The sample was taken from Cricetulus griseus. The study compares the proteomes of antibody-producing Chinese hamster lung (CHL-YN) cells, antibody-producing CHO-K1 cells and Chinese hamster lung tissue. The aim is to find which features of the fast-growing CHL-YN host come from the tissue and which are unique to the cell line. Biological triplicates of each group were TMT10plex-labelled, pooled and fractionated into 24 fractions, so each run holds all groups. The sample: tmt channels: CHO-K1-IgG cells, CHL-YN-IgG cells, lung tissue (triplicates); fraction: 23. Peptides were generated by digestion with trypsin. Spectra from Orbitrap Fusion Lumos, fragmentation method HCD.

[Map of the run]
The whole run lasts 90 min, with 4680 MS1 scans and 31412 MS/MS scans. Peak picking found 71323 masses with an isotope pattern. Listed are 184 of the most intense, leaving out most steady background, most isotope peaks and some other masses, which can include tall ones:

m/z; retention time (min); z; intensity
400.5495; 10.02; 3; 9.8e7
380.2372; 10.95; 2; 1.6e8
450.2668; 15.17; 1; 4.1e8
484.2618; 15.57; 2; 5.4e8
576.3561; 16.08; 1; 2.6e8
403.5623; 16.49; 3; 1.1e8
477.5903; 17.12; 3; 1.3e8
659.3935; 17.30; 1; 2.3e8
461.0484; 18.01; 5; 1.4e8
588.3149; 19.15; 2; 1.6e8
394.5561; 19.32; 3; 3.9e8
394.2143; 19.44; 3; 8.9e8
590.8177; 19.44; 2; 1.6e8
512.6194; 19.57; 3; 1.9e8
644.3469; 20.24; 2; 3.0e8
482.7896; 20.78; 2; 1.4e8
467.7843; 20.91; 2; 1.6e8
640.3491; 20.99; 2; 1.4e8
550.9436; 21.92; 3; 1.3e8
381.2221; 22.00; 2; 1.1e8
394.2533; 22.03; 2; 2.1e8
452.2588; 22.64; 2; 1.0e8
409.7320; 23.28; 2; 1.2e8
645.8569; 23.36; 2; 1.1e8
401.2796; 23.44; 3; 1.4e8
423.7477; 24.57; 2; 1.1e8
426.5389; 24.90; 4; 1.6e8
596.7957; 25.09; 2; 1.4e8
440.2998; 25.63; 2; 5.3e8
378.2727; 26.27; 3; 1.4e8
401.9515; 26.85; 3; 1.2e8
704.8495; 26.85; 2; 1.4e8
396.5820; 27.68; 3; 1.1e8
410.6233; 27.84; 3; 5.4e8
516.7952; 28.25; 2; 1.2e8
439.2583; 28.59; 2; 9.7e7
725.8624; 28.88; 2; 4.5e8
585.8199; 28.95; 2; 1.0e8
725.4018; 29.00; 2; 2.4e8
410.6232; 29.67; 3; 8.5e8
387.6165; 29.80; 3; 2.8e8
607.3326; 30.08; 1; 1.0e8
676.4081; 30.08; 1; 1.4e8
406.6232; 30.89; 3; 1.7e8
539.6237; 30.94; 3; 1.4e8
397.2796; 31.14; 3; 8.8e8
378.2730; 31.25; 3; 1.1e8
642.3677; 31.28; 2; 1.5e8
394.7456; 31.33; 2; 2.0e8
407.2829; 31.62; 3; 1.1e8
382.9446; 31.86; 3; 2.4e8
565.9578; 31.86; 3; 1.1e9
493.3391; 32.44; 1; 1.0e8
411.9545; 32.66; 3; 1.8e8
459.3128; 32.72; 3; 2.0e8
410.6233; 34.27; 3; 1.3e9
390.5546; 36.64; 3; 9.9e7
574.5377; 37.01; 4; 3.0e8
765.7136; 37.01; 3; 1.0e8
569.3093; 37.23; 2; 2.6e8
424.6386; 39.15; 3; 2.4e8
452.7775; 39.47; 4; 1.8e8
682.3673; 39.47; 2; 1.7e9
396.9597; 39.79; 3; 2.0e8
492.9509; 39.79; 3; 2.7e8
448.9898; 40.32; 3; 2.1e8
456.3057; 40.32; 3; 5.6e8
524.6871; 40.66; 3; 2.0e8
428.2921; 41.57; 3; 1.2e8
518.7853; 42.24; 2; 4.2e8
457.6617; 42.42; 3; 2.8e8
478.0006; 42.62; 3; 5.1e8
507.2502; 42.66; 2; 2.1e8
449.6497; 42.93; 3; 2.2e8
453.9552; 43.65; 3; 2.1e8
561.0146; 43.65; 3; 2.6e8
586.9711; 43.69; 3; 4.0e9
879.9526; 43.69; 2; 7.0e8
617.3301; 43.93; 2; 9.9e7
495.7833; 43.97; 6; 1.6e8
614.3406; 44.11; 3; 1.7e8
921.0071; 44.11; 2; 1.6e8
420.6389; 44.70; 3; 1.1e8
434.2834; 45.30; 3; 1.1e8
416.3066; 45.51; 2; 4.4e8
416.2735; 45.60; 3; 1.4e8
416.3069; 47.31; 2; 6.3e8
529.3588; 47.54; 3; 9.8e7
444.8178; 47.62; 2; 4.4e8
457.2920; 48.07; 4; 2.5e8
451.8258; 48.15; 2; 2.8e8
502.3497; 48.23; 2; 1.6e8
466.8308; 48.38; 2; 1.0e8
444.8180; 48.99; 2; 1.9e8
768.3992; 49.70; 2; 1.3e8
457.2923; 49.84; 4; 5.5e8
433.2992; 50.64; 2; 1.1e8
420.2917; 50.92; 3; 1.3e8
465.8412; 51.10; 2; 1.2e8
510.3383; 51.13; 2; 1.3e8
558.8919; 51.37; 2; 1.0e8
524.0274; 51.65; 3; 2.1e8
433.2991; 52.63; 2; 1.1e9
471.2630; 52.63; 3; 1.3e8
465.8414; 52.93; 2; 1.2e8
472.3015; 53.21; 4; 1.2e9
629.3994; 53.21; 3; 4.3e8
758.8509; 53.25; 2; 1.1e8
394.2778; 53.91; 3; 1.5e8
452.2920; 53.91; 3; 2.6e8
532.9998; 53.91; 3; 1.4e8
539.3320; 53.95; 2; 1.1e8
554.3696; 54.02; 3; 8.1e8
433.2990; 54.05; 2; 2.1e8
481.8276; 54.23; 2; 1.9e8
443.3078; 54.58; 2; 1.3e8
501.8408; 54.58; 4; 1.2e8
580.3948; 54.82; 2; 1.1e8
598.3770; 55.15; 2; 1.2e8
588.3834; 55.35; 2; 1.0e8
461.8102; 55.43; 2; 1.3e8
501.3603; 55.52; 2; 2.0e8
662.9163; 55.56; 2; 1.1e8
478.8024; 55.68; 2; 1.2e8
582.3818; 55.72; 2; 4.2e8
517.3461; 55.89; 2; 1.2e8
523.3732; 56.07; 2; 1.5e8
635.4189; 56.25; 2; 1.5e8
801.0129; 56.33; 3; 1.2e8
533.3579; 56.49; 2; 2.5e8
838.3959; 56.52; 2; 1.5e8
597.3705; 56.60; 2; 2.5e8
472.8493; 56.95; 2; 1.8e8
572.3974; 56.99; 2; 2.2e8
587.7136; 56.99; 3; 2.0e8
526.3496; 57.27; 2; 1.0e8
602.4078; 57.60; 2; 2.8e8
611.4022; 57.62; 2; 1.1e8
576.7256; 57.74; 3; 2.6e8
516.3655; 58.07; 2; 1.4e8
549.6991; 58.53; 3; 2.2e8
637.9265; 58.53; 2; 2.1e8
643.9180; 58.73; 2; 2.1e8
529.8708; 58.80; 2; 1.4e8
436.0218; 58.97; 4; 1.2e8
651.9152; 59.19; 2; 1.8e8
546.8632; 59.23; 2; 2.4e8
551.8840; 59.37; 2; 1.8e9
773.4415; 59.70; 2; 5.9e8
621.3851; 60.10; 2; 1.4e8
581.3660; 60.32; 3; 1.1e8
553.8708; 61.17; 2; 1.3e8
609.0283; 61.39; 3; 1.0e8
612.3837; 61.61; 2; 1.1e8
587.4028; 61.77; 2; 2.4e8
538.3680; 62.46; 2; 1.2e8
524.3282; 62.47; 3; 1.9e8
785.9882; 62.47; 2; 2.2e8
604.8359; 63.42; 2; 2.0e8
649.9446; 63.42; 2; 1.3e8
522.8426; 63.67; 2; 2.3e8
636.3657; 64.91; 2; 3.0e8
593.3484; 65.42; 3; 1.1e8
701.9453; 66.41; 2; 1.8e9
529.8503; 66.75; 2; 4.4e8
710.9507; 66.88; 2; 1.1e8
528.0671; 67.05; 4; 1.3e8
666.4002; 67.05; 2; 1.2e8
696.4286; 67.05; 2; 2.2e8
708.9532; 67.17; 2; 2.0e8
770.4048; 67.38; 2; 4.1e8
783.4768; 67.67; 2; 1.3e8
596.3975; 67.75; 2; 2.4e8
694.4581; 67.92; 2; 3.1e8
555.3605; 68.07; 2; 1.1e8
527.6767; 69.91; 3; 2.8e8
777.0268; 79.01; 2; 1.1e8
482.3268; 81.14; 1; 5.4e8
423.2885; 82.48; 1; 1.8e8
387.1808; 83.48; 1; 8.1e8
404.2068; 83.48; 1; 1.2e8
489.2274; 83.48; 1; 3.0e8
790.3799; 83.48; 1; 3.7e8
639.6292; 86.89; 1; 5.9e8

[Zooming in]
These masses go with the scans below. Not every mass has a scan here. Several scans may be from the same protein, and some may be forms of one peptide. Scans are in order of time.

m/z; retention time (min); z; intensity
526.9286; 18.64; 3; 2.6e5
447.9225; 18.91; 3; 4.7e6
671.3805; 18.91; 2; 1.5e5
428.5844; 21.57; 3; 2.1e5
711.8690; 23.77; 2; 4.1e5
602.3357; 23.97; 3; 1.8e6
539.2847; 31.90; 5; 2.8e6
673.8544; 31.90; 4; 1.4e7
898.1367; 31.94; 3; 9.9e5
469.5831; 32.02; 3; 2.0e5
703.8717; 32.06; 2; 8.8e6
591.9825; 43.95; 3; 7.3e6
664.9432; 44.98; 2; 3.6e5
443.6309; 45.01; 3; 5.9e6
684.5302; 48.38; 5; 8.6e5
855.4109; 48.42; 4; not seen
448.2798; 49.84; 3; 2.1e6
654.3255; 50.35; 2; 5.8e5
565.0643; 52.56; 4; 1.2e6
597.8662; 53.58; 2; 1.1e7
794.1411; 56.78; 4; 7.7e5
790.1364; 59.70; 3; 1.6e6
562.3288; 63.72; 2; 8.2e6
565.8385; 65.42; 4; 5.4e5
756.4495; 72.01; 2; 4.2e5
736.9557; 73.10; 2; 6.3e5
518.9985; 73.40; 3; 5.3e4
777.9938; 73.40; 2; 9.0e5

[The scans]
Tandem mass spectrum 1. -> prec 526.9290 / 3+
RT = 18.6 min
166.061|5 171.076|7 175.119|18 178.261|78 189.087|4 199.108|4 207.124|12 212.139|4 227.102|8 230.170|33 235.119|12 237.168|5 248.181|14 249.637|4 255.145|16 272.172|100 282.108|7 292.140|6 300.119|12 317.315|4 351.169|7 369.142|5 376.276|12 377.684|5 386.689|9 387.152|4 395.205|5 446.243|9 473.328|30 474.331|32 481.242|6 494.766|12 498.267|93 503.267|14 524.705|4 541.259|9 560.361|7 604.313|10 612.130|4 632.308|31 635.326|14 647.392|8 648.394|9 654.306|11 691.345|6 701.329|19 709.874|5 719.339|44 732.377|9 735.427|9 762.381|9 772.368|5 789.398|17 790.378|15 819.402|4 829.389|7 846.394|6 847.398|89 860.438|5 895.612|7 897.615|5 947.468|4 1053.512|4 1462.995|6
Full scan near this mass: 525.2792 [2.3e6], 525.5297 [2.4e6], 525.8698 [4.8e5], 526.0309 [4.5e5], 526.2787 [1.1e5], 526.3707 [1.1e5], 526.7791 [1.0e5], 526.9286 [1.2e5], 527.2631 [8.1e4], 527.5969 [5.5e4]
Interpreted peaks: y1 +R 175.119, y2 +P 272.172, y4 +PE 498.267, y4++ 249.637, y5 +H 635.326, y6 +P 732.377, y7 +G 789.398, y7++ 395.205, y8 +A 860.438, y9 +S 947.468, b2 +[+229.1629]-SE 446.243, b3 +G 503.267, b4 +E 632.308, b5 +S 719.339, b6 +A 790.378, b7 +G 847.398, b9++ +PH 541.259, b11++ +PE 654.306, y2-NH3 255.145, y4-NH3 481.242, y7-NH3++ 386.689, b5-H2O 701.329, b6-H2O 772.368, b7-H2O 829.389, a4 604.313, a5 691.345, a6 762.381, a7 819.402, int PE-CO 199.108, int PH-CO 207.124, int PE 227.102, int PH 235.119, int GPH 292.140, whole tag 230.170
Proposed peptides:
1) [+229.1629]-SEGESAGPHPEPR, 0.99
Source protein: Serine and arginine-rich splicing factor 4 (Srsf4, A0A8C2MTP7)

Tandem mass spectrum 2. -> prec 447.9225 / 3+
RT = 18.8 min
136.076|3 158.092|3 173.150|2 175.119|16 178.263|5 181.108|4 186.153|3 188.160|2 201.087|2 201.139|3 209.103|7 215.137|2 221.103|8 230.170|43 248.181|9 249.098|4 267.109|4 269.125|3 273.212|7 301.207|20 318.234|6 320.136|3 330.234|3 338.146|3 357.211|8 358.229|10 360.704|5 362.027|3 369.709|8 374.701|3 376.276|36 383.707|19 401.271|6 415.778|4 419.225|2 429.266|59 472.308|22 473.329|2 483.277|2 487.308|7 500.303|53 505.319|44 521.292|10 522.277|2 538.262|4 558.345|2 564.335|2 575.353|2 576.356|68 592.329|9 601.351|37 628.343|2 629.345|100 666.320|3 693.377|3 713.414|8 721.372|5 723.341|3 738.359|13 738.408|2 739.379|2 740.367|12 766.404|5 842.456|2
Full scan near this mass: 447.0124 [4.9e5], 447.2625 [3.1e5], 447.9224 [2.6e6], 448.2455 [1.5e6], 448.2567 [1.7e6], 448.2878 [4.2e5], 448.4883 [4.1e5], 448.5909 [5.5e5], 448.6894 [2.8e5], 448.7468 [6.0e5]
Interpreted peaks: y1 +K[+229.1629] 376.276, y2 +E 505.319, y3 +A 576.356, y4 +H 713.414, y4++ 357.211, y5 +E 842.456, b1 +[+229.1629]-A 301.207, b2 +Q 429.266, b3 +A 500.303, b4 +E 629.345, b5 +H 766.404, b5++ 383.707, b6++ +A 419.225, y2-H2O 487.308, y3-H2O 558.345, b3-NH3 483.277, b5-H2O++ 374.701, a1 273.212, a2 401.271, a3 472.308, a4 601.351, a5 738.408, int HA-CO 181.108, int AE 201.087, int HA 209.103, int EH-H2O 249.098, int EH 267.109, int AEH-H2O 320.136, int AEH 338.146, whole tag 230.170
Proposed peptides:
1) [+229.1629]-AQAEHAEK[+229.1629], 0.99
Source protein: Bromodomain containing 4 (A0A8C2QNF9)

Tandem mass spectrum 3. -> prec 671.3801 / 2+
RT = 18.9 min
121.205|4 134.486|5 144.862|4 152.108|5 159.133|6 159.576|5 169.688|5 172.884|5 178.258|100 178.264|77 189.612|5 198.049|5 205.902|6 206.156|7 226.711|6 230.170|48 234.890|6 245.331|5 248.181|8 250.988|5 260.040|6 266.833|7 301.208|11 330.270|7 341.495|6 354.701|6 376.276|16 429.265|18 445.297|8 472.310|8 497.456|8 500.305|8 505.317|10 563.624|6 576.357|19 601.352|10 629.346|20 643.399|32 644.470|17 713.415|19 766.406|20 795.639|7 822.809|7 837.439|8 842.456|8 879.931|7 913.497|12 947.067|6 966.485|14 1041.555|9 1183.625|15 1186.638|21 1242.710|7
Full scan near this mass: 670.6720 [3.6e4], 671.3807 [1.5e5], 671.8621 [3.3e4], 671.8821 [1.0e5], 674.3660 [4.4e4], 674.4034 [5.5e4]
Same neutral mass as scan 2, in a different charge state and at about the same time. The peaks in common include scan 2's b3, b4, b5, y1, y2, y3, y4 and y5.
Interpreted peaks: y1 +K[+229.1629] 376.276, y2 +E 505.317, y3 +A 576.357, y4 +H 713.415, y5 +E 842.456, y6 +A 913.497, y7 +Q 1041.555, b1 +[+229.1629]-A 301.208, b2 +Q 429.265, b3 +A 500.305, b4 +E 629.346, b5 +H 766.406, b6 +A 837.439, b7 +E 966.485, a3 472.310, a4 601.352, whole tag 230.170
Proposed peptides:
1) [+229.1629]-AQAEHAEK[+229.1629], 0.99
Source protein: Bromodomain containing 4 (A0A8C2QNF9)

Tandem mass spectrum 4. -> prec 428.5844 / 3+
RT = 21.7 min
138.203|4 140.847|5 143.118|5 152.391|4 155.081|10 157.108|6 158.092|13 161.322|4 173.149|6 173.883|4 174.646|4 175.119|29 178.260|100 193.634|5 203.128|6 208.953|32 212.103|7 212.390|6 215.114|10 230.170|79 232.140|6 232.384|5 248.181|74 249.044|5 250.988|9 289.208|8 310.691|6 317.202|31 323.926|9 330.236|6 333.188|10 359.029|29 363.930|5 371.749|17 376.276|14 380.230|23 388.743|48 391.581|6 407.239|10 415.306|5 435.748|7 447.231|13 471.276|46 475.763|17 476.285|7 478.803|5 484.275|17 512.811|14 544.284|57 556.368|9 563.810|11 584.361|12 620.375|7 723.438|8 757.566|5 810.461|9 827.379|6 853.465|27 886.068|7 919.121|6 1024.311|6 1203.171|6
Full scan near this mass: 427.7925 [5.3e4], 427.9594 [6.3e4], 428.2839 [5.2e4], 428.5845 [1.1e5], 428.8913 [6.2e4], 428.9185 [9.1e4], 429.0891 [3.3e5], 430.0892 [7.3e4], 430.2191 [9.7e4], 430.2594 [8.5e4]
Interpreted peaks: y1 +R 175.119, y2 +G 232.140, y3 +T 333.188, y4 +N 447.231, y5 +P 544.284, y7++ +IR 407.239, y8++ +G 435.748, y9++ +P 484.275, b1 +[+229.1629]-S 317.202, b3 +PG 471.276, b4 +I 584.361, b7++ +RPN 476.285, y1-H2O 157.108, y1-NH3 158.092, y2-NH3 215.114, y8-NH3 853.465, y9-NH3++ 475.763, b5-NH3 723.438, a1 289.208, a4 556.368, whole tag 230.170
Proposed peptides:
1) [+229.1629]-SPGIRPNTGR, 0.99
Source protein: SOS Ras/Rho guanine nucleotide exchange factor 2 (Sos2, A0A8C2LYE9)

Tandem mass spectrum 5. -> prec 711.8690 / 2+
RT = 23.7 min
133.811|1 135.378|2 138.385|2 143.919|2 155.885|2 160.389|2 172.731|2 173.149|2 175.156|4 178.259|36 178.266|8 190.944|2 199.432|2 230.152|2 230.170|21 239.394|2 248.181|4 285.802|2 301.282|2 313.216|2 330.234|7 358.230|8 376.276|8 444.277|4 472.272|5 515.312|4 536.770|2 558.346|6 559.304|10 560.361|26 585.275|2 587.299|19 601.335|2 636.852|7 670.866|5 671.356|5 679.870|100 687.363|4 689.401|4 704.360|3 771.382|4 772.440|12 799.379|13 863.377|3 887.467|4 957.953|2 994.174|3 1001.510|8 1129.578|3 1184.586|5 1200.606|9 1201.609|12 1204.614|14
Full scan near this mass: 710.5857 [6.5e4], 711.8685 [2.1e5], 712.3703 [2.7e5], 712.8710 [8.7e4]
Interpreted peaks: y1 +K[+229.1629] 376.276, y3 +PS 560.361, y4 +E 689.401, b1 +[+229.1629]-Q 358.230, b2 +N 472.272, b3 +D 587.299, b5 +M[+15.9949]E 863.377, y5-CH4SO 772.440, y6-CH4SO 887.467, y7-CH4SO 1001.510, b5-CH4SO 799.379, a1 330.234, a2 444.277, a3 559.304, precursor-CH4SO++ 679.870, whole tag 230.170
Proposed peptides:
1) [+229.1629]-QNDM[+15.9949]EPSK[+229.1629], 0.99
Source protein: Vesicle-associated membrane protein-associated protein A (Vapa, A0A9J7FD42)

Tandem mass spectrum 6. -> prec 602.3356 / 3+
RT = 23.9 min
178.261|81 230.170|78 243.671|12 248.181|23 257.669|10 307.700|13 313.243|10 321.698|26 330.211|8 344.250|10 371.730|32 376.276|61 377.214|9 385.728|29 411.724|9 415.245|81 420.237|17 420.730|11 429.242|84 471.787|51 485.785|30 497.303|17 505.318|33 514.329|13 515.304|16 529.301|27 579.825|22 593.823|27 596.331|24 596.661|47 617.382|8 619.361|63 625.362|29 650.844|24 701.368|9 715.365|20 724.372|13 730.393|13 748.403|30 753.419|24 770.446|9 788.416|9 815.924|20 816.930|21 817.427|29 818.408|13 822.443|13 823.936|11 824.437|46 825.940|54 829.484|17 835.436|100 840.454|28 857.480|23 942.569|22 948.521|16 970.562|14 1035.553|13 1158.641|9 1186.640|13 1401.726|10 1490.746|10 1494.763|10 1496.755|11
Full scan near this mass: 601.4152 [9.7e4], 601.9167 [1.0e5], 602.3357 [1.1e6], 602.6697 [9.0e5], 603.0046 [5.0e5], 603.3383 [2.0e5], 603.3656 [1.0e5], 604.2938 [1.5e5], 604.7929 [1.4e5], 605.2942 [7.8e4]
Interpreted peaks: y1 +K[+229.1629] 376.276, y2 +E 505.318, y3 +N 619.361, y4 +E 748.403, y5 +S 835.436, y6 +I 948.521, y7 +S 1035.553, b2 +[+229.1629]-RQ 514.329, b2++ 257.669, b3++ +Q 321.698, b4 +Q 770.446, b4++ 385.728, b5 +S 857.480, b5++ 429.242, b6 +I 970.562, b6++ 485.785, b7++ +S 529.301, b8 +E 1186.640, b8++ 593.823, b9++ +N 650.844, b10++ +E 715.365, y4-H2O 730.393, y5-H2O 817.427, y5-NH3 818.408, y10-H2O 1401.726, y10-H2O++ 701.368, b2-NH3 497.303, b3-NH3 625.362, b4-NH3 753.419, b4-NH3++ 377.214, b5-NH3 840.454, b5-H2O++ 420.237, b5-NH3++ 420.730, a5 829.484, a6 942.569, a8 1158.641, precursor-H2O+++ 596.331, precursor-NH3+++ 596.661, whole tag 230.170
Proposed peptides:
1) [+229.1629]-RQQQSISENEK[+229.1629], 0.99
Source protein: Apoptosis-stimulating of protein 1 (H671_5g14827, A0A061I5N8)

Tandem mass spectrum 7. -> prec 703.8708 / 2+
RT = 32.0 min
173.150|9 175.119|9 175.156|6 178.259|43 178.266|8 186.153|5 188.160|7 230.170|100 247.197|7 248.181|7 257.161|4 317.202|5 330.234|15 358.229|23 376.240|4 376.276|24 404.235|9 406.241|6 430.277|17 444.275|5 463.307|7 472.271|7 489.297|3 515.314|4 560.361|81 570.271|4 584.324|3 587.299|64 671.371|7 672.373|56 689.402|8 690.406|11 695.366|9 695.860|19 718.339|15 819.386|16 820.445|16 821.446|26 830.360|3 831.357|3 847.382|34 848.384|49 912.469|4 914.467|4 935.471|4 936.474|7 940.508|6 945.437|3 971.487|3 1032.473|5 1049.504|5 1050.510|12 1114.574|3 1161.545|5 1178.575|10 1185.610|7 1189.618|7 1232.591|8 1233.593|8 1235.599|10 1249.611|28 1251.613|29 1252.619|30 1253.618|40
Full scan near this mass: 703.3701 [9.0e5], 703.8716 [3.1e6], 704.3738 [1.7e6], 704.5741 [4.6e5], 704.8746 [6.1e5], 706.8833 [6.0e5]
Against scan 5, the neutral mass is about 16.00 Da lighter. The peaks in common include that scan's b1, b2, b3, y1, y3 and y4. Moved by the same mass: that scan's b5 to 847.382.
Interpreted peaks: y1 +K[+229.1629] 376.276, y2 +S 463.307, y3 +P 560.361, y4 +E 689.402, y5 +M 820.445, y6 +D 935.471, y7 +N 1049.504, b1 +[+229.1629]-Q 358.229, b2 +N 472.271, b3 +D 587.299, b4 +M 718.339, b5 +E 847.382, y4-NH3 672.373, b3-NH3 570.271, b5-NH3 830.360, a1 330.234, a2 444.275, a5 819.386, whole tag 230.170, b5-NH3 isotope 831.357
Proposed peptides:
1) [+229.1629]-QNDMEPSK[+229.1629], 0.99
Source protein: Vesicle-associated membrane protein-associated protein A (Vapa, A0A9J7FD42)

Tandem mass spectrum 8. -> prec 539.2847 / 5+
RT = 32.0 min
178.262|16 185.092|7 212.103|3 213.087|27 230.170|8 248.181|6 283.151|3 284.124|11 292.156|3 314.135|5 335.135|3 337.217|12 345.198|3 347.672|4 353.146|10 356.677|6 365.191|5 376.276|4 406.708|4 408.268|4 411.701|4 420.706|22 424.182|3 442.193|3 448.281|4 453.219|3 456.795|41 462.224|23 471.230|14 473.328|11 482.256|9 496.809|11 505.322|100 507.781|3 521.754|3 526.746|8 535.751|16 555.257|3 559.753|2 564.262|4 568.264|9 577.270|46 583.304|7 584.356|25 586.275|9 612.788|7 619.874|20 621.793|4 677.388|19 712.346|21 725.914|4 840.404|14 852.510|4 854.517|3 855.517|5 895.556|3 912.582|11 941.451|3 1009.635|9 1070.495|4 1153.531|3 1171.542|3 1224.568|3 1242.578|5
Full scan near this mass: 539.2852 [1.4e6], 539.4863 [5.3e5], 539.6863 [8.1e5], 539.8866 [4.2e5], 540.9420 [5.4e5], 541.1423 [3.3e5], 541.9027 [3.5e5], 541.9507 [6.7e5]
Interpreted peaks: y1 +K[+229.1629] 376.276, y2 +P 473.328, y5++ +SVR 408.268, y6 +P 912.582, y6++ 456.795, y7 +P 1009.635, y7++ 505.322, y7+++ 337.217, y9++ +SA 584.356, y10++ +A 619.874, y11++ +D 677.388, y12++ +P 725.914, b1 +[+229.1629]-D 345.198, b2 +H 482.256, b3 +T 583.304, b3++ 292.156, b4 +E 712.346, b4++ 356.677, b5 +Q 840.404, b5++ 420.706, b6 +T 941.451, b6++ 471.230, b7 +E 1070.495, b7++ 535.751, b8 +T 1171.542, b8++ 586.275, b9 +A 1242.578, b9++ 621.793, y6-NH3 895.556, y6-NH3++ 448.281, y7-NH3++ 496.809, b3-H2O++ 283.151, b4-H2O++ 347.672, b5-H2O++ 411.701, b6-H2O++ 462.224, b7-H2O++ 526.746, b8-H2O 1153.531, b8-H2O++ 577.270, b9-H2O 1224.568, b9-H2O++ 612.788, int PS 185.092, int PD 213.087, int APD 284.124, int PDASA 442.193, whole tag 230.170
Proposed peptides:
1) [+229.1629]-DHTEQTETAPDASAPPSVRPK[+229.1629], 0.99
Source protein: (E3-independent) E2 ubiquitin-conjugating enzyme (Ube2o, A0A8C2LDX5)

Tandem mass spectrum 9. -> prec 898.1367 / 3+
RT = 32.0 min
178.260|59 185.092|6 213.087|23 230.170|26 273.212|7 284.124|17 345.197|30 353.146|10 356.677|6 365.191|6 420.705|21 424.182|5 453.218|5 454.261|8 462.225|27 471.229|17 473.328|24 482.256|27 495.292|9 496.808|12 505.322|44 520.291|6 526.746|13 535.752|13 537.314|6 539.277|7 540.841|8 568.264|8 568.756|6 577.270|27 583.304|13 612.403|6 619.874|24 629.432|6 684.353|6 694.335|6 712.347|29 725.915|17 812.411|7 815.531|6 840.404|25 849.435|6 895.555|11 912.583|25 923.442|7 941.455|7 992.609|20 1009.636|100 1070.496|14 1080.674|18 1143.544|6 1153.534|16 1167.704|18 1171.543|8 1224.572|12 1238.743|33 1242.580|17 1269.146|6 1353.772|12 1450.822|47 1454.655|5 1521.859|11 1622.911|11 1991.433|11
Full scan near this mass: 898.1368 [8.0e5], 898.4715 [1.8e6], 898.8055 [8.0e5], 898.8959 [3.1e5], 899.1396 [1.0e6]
Same neutral mass as scan 8, at another charge and at about the same time. The peaks in common include scan 8's b8, b9, y2, y6, y7, y7++, y10++ and y12++.
Interpreted peaks: y2 +PK[+229.1629] 473.328, y3 +R 629.432, y5 +SV 815.531, y6 +P 912.583, y7 +P 1009.636, y7++ 505.322, y8 +A 1080.674, y8++ 540.841, y9 +S 1167.704, y10 +A 1238.743, y10++ 619.874, y11 +D 1353.772, y12 +P 1450.822, y12++ 725.915, y13 +A 1521.859, y14 +T 1622.911, b1 +[+229.1629]-D 345.197, b2 +H 482.256, b3 +T 583.304, b4 +E 712.347, b4++ 356.677, b5 +Q 840.404, b5++ 420.705, b6 +T 941.455, b6++ 471.229, b7 +E 1070.496, b7++ 535.752, b8 +T 1171.543, b9 +A 1242.580, b11 +PD 1454.655, y3-NH3 612.403, y6-NH3 895.555, y7-NH3 992.609, y7-NH3++ 496.808, b4-H2O 694.335, b6-H2O 923.442, b6-H2O++ 462.225, b7-H2O++ 526.746, b8-H2O 1153.534, b8-H2O++ 577.270, b9-H2O 1224.572, a2 454.261, a4 684.353, a5 812.411, a8 1143.544, int PS 185.092, int PD 213.087, int APD 284.124, int PPSVR 537.314, whole tag 230.170
Proposed peptides:
1) [+229.1629]-DHTEQTETAPDASAPPSVRPK[+229.1629], 0.99
Source protein: (E3-independent) E2 ubiquitin-conjugating enzyme (Ube2o, A0A8C2LDX5)

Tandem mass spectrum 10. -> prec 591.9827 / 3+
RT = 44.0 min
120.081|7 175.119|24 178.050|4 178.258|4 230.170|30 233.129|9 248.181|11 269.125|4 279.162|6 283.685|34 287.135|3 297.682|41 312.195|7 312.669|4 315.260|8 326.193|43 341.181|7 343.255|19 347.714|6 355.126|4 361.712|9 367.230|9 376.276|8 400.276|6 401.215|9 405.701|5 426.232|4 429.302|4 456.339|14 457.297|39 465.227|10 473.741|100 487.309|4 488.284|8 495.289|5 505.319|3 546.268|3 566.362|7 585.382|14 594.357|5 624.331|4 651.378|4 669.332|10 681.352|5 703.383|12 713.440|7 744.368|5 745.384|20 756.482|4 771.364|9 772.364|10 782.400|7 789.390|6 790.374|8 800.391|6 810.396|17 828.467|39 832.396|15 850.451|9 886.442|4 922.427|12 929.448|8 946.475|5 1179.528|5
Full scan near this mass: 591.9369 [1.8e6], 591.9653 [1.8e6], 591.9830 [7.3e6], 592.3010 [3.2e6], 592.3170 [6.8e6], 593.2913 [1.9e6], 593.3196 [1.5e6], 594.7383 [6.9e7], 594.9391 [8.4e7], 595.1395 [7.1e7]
Interpreted peaks: y1 +R 175.119, y3 +PE 401.215, y4++ +R 279.162, y7 +PYE 946.475, y7++ 473.741, b1 +[+229.1629]-L 343.255, b2 +I 456.339, b3 +E 585.382, b4 +Q 713.440, b5 +D 828.467, y2-NH3 287.135, y5-NH3 669.332, y6-NH3 832.396, y7-NH3 929.448, y7-NH3++ 465.227, a1 315.260, int PYER 546.268, int PYERPE 772.364, whole tag 230.170
Proposed peptides:
1) [+229.1629]-LIEQDPYERPER, 0.99
Source protein: Tyrosine-protein phosphatase non-receptor type 23 (Ptpn23, A0A8C2MAH0)

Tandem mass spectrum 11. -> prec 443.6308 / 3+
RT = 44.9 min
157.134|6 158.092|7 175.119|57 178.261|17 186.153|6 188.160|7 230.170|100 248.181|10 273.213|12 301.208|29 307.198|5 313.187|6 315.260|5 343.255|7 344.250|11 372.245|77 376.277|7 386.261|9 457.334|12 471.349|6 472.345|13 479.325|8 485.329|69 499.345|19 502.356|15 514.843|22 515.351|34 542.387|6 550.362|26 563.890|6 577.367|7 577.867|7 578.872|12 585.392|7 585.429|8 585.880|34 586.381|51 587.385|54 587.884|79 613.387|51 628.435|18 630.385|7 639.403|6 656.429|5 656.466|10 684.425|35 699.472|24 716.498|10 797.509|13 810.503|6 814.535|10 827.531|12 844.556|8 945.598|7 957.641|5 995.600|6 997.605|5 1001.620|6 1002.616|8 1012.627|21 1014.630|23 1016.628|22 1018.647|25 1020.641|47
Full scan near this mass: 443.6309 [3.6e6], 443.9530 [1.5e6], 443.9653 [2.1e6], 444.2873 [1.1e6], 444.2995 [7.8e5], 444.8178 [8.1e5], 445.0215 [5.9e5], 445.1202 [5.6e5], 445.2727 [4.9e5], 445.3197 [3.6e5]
Interpreted peaks: y1 +R 175.119, y4 +ALK[+229.1629] 716.498, y5 +Q 844.556, y6 +L 957.641, y6++ 479.325, y7++ +A 514.843, b1 +[+229.1629]-A 301.208, b2 +A 372.245, b3 +L 485.329, b4 +Q 613.387, b5 +A 684.425, b6 +L 797.509, y1-NH3 158.092, y2-NH3 515.351, y3-NH3 628.435, y4-NH3 699.472, y5-NH3 827.531, a1 273.213, a2 344.250, a3 457.334, a4 585.392, a5 656.429, int ALQ 313.187, int LK[+229.1629] 471.349, int ALK[+229.1629] 542.387, whole tag 230.170
Proposed peptides:
1) [+229.1629]-AALQALK[+229.1629]R, 0.99
Source protein: Charged multivesicular body protein 4B (Chmp4b, A0A3L7HDT3)

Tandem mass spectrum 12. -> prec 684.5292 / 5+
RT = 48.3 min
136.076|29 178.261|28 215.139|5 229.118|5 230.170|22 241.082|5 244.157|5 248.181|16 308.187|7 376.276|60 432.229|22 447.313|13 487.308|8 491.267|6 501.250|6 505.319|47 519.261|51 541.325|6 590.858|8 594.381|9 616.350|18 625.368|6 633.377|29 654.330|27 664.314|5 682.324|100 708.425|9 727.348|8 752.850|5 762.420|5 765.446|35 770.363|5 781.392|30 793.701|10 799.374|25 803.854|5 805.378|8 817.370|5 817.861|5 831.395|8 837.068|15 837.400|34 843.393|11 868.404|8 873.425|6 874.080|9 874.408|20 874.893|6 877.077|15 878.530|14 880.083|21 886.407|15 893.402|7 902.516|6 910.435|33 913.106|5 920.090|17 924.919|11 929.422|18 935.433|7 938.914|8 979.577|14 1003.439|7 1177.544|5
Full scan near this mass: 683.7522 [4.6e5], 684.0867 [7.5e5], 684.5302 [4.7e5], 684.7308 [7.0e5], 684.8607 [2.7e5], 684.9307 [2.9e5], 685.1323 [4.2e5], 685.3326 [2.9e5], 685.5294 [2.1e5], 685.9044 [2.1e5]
Interpreted peaks: y1 +K[+229.1629] 376.276, y2 +E 505.319, y3 +Q 633.377, y4 +E 762.420, y8 1177.544, y12++ 873.425, y15+++ +YRD 727.348, y16+++ +E 770.363, y17+++ +S 799.374, y18+++ +L 837.068, y19+++ +E 880.083, y20+++ +V 913.106, b2 +[+229.1629]-SD 432.229, b3 +S 519.261, b4 +Y 682.324, b5 +V 781.392, b6 +E 910.435, b12++ 837.400, b18+++ 805.378, b19+++ +N 843.393, b20+++ +E 886.407, b21+++ +E 929.422, y2-H2O 487.308, y2-H2O++ 244.157, y3-NH3 616.350, y3-H2O++ 308.187, b3-H2O 501.250, b4-H2O 664.314, a3 491.267, a4 654.330, int VE 229.118, imm(Y) 136.076, whole tag 230.170
Proposed peptides:
1) [+229.1629]-SDSYVELSEYRDQHFRGDNEEQEK[+229.1629], 0.99
Source protein: Nuclear cap-binding protein subunit 2 (Ncbp2, G3GSK1)

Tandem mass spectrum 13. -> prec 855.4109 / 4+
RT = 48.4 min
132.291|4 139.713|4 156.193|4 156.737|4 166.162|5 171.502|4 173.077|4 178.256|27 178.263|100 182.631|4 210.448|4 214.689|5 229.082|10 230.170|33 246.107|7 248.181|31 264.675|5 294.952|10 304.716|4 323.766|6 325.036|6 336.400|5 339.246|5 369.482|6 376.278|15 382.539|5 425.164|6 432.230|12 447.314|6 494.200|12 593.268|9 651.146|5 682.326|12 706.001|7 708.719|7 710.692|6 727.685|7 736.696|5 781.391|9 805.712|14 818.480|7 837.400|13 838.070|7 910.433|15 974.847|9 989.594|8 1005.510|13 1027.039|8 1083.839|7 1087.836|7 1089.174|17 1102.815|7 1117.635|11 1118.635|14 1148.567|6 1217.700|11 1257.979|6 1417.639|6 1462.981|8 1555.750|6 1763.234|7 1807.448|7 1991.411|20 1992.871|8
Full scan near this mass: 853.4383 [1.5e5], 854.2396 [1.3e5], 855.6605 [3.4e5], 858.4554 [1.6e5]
Same neutral mass as scan 12, in a different charge state and at about the same time. The peaks in common include scan 12's b2, b4, b5, b6, b12++ and y1.
Interpreted peaks: y1 +K[+229.1629] 376.278, y6 1005.510, b2 +[+229.1629]-SD 432.230, b4 +SY 682.326, b5 +V 781.391, b6 +E 910.433, b12++ 837.400, whole tag 230.170
Proposed peptides:
1) [+229.1629]-SDSYVELSEYRDQHFRGDNEEQEK[+229.1629], 0.90
Source protein: Nuclear cap-binding protein subunit 2 (Ncbp2, G3GSK1)

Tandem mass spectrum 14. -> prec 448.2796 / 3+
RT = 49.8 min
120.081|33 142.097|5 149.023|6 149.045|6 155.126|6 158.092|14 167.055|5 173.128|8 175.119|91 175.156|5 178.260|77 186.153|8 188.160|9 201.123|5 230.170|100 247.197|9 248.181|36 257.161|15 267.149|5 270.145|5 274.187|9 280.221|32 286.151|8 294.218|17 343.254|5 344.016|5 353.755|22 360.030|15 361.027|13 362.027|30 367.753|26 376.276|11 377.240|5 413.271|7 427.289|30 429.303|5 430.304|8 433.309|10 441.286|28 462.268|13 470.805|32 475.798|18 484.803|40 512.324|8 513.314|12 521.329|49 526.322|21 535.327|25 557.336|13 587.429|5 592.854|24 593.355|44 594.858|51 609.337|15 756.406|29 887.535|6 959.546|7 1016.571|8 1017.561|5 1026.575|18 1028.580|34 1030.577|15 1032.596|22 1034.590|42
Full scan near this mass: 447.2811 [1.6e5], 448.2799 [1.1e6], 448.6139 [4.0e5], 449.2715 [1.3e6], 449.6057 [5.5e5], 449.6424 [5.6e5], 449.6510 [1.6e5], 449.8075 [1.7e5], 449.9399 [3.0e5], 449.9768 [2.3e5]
Interpreted peaks: y1 +R 175.119, y2 +V 274.187, y4 +ST 462.268, y5 +F 609.337, y6 +F 756.406, b1 +[+229.1629]-K[+229.1629] 587.429, b1++ 294.218, b2++ +F 367.753, b3++ +F 441.286, b4++ +S 484.803, b5++ +T 535.327, y1-NH3 158.092, y2-NH3 257.161, b4-H2O++ 475.798, b5-H2O++ 526.322, imm(F) 120.081, whole tag 230.170
Proposed peptides:
1) [+229.1629]-K[+229.1629]FFSTVR, 0.99
Source protein: (E3-independent) E2 ubiquitin-conjugating enzyme (Ube2o, A0A8C2LDX5)

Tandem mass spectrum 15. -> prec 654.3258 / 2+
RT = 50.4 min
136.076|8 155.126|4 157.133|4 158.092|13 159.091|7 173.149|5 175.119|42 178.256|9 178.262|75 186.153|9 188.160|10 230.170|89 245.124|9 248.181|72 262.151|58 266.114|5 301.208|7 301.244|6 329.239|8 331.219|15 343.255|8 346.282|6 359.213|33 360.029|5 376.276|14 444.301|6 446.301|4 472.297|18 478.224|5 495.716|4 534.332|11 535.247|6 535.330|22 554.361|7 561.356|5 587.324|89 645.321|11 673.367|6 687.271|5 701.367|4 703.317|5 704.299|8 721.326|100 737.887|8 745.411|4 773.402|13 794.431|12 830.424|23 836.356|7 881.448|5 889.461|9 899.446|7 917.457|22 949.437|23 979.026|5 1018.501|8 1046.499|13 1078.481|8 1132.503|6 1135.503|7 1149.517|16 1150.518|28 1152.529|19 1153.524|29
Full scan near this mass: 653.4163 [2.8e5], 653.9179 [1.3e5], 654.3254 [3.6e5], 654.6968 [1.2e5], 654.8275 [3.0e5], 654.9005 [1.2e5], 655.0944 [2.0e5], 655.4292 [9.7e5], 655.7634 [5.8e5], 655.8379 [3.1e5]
Interpreted peaks: y1 +R 175.119, y2 +S 262.151, y4 +SE 478.224, y5 +G 535.247, y6 +W 721.326, y7 +D 836.356, y8 +L 949.437, b1 +[+229.1629]-E 359.213, b2 +L 472.297, b3 +D 587.324, b4 +W 773.402, b5 +G 830.424, b6 +S 917.457, b7 +E 1046.499, y1-NH3 158.092, y2-NH3 245.124, y6-H2O 703.317, y6-NH3 704.299, b6-H2O 899.446, a1 331.219, a2 444.301, a4 745.411, a6 889.461, a7 1018.501, precursor-H2O++ 645.321, imm(W) 159.091, whole tag 230.170
Proposed peptides:
1) [+229.1629]-ELDWGSESR, 0.99
Source protein: Caspase recruitment domain-containing protein 19 (I79_012538, G3HP34)

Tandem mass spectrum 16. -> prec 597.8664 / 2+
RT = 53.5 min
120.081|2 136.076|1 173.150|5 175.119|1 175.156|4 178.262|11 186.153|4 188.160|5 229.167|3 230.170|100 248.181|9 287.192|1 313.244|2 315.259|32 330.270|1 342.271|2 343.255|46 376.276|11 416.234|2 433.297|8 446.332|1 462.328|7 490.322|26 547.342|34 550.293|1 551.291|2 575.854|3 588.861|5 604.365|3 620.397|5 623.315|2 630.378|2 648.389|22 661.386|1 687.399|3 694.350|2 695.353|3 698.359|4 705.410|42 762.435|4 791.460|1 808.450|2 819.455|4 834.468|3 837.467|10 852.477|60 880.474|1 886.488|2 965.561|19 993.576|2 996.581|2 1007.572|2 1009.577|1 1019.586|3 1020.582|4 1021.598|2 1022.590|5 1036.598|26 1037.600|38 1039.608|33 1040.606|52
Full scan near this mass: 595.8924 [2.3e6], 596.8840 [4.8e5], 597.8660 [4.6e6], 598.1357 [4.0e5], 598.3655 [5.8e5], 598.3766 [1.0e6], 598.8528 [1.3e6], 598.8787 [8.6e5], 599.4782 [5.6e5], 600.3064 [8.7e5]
Interpreted peaks: y1 +K[+229.1629] 376.276, y2 +G 433.297, y7 852.477, b1 +[+229.1629]-L 343.255, b2 +F 490.322, b3 +G 547.342, b4 +T 648.389, b5 +G 705.410, b6 +G 762.435, b7 +G 819.455, y7-H2O 834.468, b4-H2O 630.378, b5-H2O 687.399, a1 315.259, a2 462.328, a4 620.397, a7 791.460, precursor-H2O++ 588.861, imm(F) 120.081, whole tag 230.170
Proposed peptides:
1) [+229.1629]-LFGTGGGK[+229.1629], 0.99
Source protein: Charged multivesicular body protein 4B (Chmp4b, A0A3L7HDT3)

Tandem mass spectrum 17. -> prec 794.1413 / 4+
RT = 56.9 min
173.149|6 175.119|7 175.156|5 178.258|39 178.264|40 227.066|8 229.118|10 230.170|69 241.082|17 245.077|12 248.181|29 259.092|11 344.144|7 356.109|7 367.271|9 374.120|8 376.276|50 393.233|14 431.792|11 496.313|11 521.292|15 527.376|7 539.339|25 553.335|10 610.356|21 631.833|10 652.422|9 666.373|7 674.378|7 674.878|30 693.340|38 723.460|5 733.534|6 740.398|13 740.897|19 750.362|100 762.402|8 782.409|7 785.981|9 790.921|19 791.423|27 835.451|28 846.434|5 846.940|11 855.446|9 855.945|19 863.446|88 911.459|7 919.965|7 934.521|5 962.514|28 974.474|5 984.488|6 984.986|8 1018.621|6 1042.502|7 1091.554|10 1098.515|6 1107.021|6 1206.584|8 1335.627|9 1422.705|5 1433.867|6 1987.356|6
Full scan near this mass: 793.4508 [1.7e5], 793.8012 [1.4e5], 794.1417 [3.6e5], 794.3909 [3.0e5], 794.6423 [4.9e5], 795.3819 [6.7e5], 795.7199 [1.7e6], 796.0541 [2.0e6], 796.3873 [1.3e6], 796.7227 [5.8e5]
Interpreted peaks: y1 +K[+229.1629] 376.276, y2 +K[+229.1629] 733.534, y2++ 367.271, y3++ +E 431.792, y4++ +E 496.313, y5++ +N 553.335, y6++ +N 610.356, y7++ +E 674.878, y8++ +M 740.398, y9++ +T 790.921, y10++ +E 855.446, y11++ +E 919.965, y12++ +E 984.488, b1 +[+229.1629]-Y 393.233, b2 +Q 521.292, b4 +GD 693.340, b5 +G 750.362, b6 +I 863.446, b7 +V 962.514, b8 +E 1091.554, b9 +D 1206.584, b10 +E 1335.627, y9-NH3++ 782.409, y11-NH3++ 911.459, a6 835.451, a7 934.521, int ED-H2O 227.066, int VE 229.118, int EE-H2O 241.082, int ED 245.077, int EE 259.092, int VED 344.144, int EDE-H2O 356.109, int EDE 374.120, whole tag 230.170, y8++ isotope 740.897, y9++ isotope 791.423, y12++ isotope 984.986
Proposed peptides:
1) [+229.1629]-YQGDGIVEDEEETMENNEEK[+229.1629]K[+229.1629], 0.99
Source protein: Bcl-2-associated transcription factor 1-like isoform X2 (LOC100764824, A0A9J7G3Q4)

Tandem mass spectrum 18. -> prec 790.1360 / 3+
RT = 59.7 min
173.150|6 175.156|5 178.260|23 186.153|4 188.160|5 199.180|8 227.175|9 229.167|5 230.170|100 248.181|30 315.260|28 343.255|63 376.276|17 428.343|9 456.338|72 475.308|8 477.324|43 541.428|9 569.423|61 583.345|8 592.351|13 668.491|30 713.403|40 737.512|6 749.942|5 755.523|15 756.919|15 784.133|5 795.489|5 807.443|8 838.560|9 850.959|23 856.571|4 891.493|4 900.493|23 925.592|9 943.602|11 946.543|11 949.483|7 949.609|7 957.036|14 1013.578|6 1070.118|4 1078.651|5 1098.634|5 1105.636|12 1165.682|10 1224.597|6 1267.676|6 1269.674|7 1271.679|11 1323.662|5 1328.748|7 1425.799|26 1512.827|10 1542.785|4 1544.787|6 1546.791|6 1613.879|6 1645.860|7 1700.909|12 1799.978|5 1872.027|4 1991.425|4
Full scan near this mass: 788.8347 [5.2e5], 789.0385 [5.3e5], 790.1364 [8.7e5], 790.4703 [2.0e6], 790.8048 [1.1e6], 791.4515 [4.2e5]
Interpreted peaks: y1 +K[+229.1629] 376.276, y2 +T 477.324, y3 +D 592.351, y4 +K[+229.1629] 949.609, y4++ 475.308, y5 +E 1078.651, y6 +S 1165.682, y6++ 583.345, y7 +Y 1328.748, y8 +P 1425.799, y8++ 713.403, y9 +S 1512.827, y9++ 756.919, y10 +T 1613.879, y10++ 807.443, y11 +S 1700.909, y11++ 850.959, y12 +V 1799.978, y12++ 900.493, y13++ +I 957.036, y14++ +L 1013.578, b1 +[+229.1629]-L 343.255, b2 +L 456.338, b3 +I 569.423, b4 +V 668.491, b5 +S 755.523, b6 +T 856.571, b7 +S 943.602, b13++ 946.543, y12-H2O++ 891.493, b5-H2O 737.512, b6-H2O 838.560, b7-H2O 925.592, a1 315.260, a2 428.343, a3 541.428, precursor-H2O+++ 784.133, int LI-CO 199.180, int LI 227.175, int PYSEK[+229.1629]D 949.483, whole tag 230.170
Proposed peptides:
1) [+229.1629]-LLIVSTSPYSEK[+229.1629]DTK[+229.1629], 0.99
Source protein: RuvB-like helicase (I79_016646, G3HZY1)

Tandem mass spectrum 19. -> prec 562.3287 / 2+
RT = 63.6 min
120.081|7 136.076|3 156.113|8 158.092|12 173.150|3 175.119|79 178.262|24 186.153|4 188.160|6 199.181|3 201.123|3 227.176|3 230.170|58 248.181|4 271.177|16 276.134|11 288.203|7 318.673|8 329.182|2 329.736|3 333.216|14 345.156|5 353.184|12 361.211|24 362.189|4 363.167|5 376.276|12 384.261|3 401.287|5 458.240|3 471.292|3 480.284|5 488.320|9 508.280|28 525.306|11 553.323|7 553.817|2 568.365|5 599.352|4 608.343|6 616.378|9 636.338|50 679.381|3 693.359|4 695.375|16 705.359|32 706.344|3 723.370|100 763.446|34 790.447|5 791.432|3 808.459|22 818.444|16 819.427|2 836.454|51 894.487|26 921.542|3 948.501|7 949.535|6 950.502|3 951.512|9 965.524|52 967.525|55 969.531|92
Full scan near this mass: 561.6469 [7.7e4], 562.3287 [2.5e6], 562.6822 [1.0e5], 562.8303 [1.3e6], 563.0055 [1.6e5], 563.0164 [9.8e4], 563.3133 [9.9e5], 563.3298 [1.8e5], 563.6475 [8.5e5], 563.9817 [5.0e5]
Interpreted peaks: y1 +R 175.119, y2 +I 288.203, y3 +L 401.287, y4 +S 488.320, y5 +Q 616.378, y6 +F 763.446, b1 +[+229.1629]-M 361.211, b2 +F 508.280, b3 +Q 636.338, b4 +S 723.370, b5 +L 836.454, b6 +I 949.535, y1-NH3 158.092, y2-NH3 271.177, y3-NH3 384.261, y4-NH3 471.292, y5-NH3 599.352, b4-H2O 705.359, b4-NH3 706.344, b5-H2O 818.444, b5-NH3 819.427, a1 333.216, a2 480.284, a3 608.343, a4 695.375, a5 808.459, a6 921.542, precursor-H2O++ 553.323, precursor-NH3++ 553.817, int LI-CO 199.181, int SL 201.123, int LI 227.176, int FQ 276.134, int QSL 329.182, int FQS-H2O 345.156, int FQS 363.167, imm(F) 120.081, whole tag 230.170
Proposed peptides:
1) [+229.1629]-MFQSLIR, 0.99
Source protein: Apoptosis-stimulating of protein 1 (H671_5g14827, A0A061I5N8)

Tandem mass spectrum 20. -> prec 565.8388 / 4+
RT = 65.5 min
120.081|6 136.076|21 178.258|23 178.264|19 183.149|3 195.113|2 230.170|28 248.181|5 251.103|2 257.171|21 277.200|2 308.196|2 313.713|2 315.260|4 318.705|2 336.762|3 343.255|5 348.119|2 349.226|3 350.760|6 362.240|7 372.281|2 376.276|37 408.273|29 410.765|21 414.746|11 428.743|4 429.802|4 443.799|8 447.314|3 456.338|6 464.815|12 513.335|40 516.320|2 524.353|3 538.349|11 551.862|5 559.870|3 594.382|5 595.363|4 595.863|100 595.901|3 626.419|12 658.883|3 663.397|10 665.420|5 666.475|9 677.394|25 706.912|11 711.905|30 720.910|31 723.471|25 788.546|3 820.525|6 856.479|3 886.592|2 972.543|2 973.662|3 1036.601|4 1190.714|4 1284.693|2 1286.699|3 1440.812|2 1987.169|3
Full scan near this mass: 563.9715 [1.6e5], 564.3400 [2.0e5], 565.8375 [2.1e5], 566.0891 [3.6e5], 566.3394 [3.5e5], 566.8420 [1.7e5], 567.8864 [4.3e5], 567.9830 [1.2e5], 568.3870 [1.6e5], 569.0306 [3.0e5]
Interpreted peaks: y1 +K[+229.1629] 376.276, y2 +H 513.335, y2++ 257.171, y3 +L 626.419, y3++ 313.713, y4 +P 723.471, y4++ 362.240, y5 +P 820.525, y5++ 410.765, b1 +[+229.1629]-L 343.255, b2++ +K[+229.1629] 350.760, b3++ +D 408.273, b4++ +L 464.815, b5++ +F 538.349, b6 +D 1190.714, b6++ 595.863, b7++ +Y 677.394, b8 +S 1440.812, b8++ 720.910, b8-H2O++ 711.905, a1 315.260, int PP 195.113, int YS 251.103, int PPL 308.196, imm(F) 120.081, imm(Y) 136.076, whole tag 230.170
Proposed peptides:
1) [+229.1629]-LK[+229.1629]DLFDYSPPLHK[+229.1629], 0.99
Source protein: Bcl-2-associated transcription factor 1-like isoform X2 (LOC100764824, A0A9J7G3Q4)

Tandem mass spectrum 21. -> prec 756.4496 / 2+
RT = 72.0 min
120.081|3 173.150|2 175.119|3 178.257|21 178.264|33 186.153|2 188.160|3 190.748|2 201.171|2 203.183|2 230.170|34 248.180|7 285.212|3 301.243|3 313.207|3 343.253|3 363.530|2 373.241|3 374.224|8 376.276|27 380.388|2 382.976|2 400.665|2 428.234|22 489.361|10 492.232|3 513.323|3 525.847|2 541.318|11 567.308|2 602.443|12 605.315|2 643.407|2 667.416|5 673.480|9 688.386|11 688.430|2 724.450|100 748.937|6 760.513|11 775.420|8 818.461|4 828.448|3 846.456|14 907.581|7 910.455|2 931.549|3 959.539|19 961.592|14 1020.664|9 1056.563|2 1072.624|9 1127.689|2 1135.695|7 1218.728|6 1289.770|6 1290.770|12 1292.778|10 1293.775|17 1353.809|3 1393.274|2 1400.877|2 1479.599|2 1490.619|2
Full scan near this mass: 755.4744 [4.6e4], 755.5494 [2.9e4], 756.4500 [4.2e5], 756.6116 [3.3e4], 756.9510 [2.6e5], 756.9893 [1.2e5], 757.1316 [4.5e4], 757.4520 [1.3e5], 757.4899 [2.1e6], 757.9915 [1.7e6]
Interpreted peaks: y1 +K[+229.1629] 376.276, y2 +I 489.361, y3 +L 602.443, y4 +A 673.480, y5 +S 760.513, y6 +F 907.581, y7 +L 1020.664, y8 +D 1135.695, b2 +[+229.1629]-M[+15.9949]D 492.232, b3 +L 605.315, b6 +FSA 910.455, b2-CH4SO 428.234, b3-CH4SO 541.318, b4-CH4SO 688.386, b5-CH4SO 775.420, b6-CH4SO 846.456, b7-CH4SO 959.539, b8-CH4SO 1072.624, precursor-CH4SO++ 724.450, imm(F) 120.081, whole tag 230.170
Proposed peptides:
1) [+229.1629]-M[+15.9949]DLFSALIK[+229.1629], 0.99
Source protein: (E3-independent) E2 ubiquitin-conjugating enzyme (Ube2o, A0A8C2LDX5)

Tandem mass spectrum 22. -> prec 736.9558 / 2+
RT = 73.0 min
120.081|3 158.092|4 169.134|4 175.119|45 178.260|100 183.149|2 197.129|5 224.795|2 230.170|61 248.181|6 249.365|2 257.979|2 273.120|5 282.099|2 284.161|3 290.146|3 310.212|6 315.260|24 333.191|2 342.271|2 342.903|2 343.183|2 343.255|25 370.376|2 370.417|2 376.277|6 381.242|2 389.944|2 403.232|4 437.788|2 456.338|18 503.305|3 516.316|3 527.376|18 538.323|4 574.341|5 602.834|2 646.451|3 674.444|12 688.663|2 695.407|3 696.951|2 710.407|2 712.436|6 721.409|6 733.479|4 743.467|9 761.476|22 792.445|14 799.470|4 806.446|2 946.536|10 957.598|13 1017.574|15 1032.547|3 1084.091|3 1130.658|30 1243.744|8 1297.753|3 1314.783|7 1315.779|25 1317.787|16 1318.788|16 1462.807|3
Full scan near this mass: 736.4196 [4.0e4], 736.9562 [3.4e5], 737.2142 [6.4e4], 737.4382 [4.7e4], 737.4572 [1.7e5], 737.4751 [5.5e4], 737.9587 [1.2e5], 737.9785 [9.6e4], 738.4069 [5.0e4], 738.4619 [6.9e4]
Interpreted peaks: y1 +R 175.119, y2 +D 290.146, y3 +I 403.232, y4 +I 516.316, y6 +PV 712.436, y7 +S 799.470, y8 +F 946.536, y9 +A 1017.574, y10 +L 1130.658, b1 +[+229.1629]-I 343.255, b2 +L 456.338, b3 +A 527.376, b4 +F 674.444, b5 +S 761.476, b7 +PV 957.598, y1-NH3 158.092, y2-NH3 273.120, y6-NH3 695.407, b5-H2O 743.467, a1 315.260, a4 646.451, a5 733.479, int PV-CO 169.134, int PV 197.129, int SPV 284.161, int PVI 310.212, int PVIID 538.323, imm(F) 120.081, whole tag 230.170
Proposed peptides:
1) [+229.1629]-ILAFSPVIIDR, 0.99
Source protein: Caspase recruitment domain-containing protein 19 (I79_012538, G3HP34)

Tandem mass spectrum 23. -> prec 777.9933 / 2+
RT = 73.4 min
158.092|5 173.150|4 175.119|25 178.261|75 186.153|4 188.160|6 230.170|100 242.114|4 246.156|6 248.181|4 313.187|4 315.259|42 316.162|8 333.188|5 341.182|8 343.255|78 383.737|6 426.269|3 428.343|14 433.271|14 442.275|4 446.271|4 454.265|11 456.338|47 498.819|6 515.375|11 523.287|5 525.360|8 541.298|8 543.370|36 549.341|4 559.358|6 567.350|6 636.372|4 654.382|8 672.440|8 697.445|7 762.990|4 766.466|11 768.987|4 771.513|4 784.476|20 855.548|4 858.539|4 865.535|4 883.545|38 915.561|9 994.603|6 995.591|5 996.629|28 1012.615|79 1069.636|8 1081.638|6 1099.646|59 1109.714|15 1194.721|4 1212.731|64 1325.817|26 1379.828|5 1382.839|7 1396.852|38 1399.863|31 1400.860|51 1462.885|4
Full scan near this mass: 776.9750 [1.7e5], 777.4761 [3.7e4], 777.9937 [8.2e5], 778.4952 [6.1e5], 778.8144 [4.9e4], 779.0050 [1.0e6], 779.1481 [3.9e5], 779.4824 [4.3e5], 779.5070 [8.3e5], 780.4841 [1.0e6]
Interpreted peaks: y1 +R 175.119, y2 +A 246.156, y3 +S 333.188, y4 +L 446.271, y5 +L 559.358, y6 +L 672.440, y7 +V 771.513, y8 +S 858.539, y9 +G 915.561, y10 +P 1012.615, y11 +S 1099.646, y12 +L 1212.731, b1 +[+229.1629]-L 343.255, b2 +L 456.338, b3 +S 543.370, b5 +PG 697.445, b6 +S 784.476, b7 +V 883.545, b8 +L 996.629, b9 +L 1109.714, y1-NH3 158.092, y3-NH3 316.162, y10-H2O 994.603, y10-NH3 995.591, y11-H2O 1081.638, y12-H2O 1194.721, b3-H2O 525.360, b6-H2O 766.466, b7-H2O 865.535, a1 315.259, a2 428.343, a3 515.375, a7 855.548, precursor-H2O++ 768.987, int SPG 242.114, int PGSV 341.182, int PGSVL 454.265, int PGSVLL 567.350, whole tag 230.170
Proposed peptides:
1) [+229.1629]-LLSPGSVLLLSAR, 0.99
Source protein: Sepiapterin reductase (Spr, A0A8C2LYB3)

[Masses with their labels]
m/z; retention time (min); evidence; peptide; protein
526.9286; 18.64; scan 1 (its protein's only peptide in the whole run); [+229.1629]-SEGESAGPHPEPR; Srsf4 (rests on one peptide)
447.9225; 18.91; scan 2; [+229.1629]-AQAEHAEK[+229.1629]; Bromodomain containing 4 (A0A8C2QNF9)
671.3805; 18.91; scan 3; [+229.1629]-AQAEHAEK[+229.1629]; Bromodomain containing 4 (A0A8C2QNF9)
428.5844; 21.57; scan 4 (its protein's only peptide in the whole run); [+229.1629]-SPGIRPNTGR; Sos2 (rests on one peptide)
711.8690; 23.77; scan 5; [+229.1629]-QNDM[+15.9949]EPSK[+229.1629]; Vapa
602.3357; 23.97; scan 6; [+229.1629]-RQQQSISENEK[+229.1629]; Apoptosis-stimulating of protein 1 (A0A061I5N8)
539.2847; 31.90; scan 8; [+229.1629]-DHTEQTETAPDASAPPSVRPK[+229.1629]; Ube2o
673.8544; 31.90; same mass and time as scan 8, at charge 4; [+229.1629]-DHTEQTETAPDASAPPSVRPK[+229.1629]; Ube2o
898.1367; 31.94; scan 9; [+229.1629]-DHTEQTETAPDASAPPSVRPK[+229.1629]; Ube2o
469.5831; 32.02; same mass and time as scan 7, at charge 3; [+229.1629]-QNDMEPSK[+229.1629]; Vapa
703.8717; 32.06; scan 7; [+229.1629]-QNDMEPSK[+229.1629]; Vapa
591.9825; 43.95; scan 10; [+229.1629]-LIEQDPYERPER; Ptpn23
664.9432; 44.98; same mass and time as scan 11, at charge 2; [+229.1629]-AALQALK[+229.1629]R; Chmp4b
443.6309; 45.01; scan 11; [+229.1629]-AALQALK[+229.1629]R; Chmp4b
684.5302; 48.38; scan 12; [+229.1629]-SDSYVELSEYRDQHFRGDNEEQEK[+229.1629]; Ncbp2
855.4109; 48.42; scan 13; [+229.1629]-SDSYVELSEYRDQHFRGDNEEQEK[+229.1629]; Ncbp2
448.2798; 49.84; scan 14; [+229.1629]-K[+229.1629]FFSTVR; Ube2o
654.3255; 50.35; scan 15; [+229.1629]-ELDWGSESR; Caspase recruitment domain-containing protein 19 (G3HP34)
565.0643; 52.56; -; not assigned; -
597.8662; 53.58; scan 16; [+229.1629]-LFGTGGGK[+229.1629]; Chmp4b
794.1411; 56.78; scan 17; [+229.1629]-YQGDGIVEDEEETMENNEEK[+229.1629]K[+229.1629]; Bcl-2-associated transcription factor 1-like isoform X2 (A0A9J7G3Q4)
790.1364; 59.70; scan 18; [+229.1629]-LLIVSTSPYSEK[+229.1629]DTK[+229.1629]; RuvB-like helicase (G3HZY1)
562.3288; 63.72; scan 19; [+229.1629]-MFQSLIR; Apoptosis-stimulating of protein 1 (A0A061I5N8)
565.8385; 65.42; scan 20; [+229.1629]-LK[+229.1629]DLFDYSPPLHK[+229.1629]; Bcl-2-associated transcription factor 1-like isoform X2 (A0A9J7G3Q4)
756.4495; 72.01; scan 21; [+229.1629]-M[+15.9949]DLFSALIK[+229.1629]; Ube2o
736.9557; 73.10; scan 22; [+229.1629]-ILAFSPVIIDR; Caspase recruitment domain-containing protein 19 (G3HP34)
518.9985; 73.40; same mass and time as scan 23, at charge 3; [+229.1629]-LLSPGSVLLLSAR; Spr
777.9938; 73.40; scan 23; [+229.1629]-LLSPGSVLLLSAR; Spr

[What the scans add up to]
- Scans 6 and 19: 2 peptides of Apoptosis-stimulating of protein 1 (H671_5g14827, A0A061I5N8). These scans cover residues 33-39 and 270-280 of its 1196 residues.
- Scans 8, 9, 14 and 21: 3 peptides of (E3-independent) E2 ubiquitin-conjugating enzyme (Ube2o, A0A8C2LDX5). These scans cover residues 960-966, 989-997 and 1221-1241 of its 1298 residues.
- Scans 11 and 16: 2 peptides of Charged multivesicular body protein 4B (Chmp4b, A0A3L7HDT3). These scans cover residues 7-14 and 64-71 of its 224 residues.
- Scans 15 and 22: 2 peptides of Caspase recruitment domain-containing protein 19 (I79_012538, G3HP34). These scans cover residues 148-156 and 196-206 of its 223 residues.
- Scans 17 and 20: 2 peptides of Bcl-2-associated transcription factor 1-like isoform X2 (LOC100764824, A0A9J7G3Q4). These scans cover residues 504-516 and 892-912 of its 920 residues.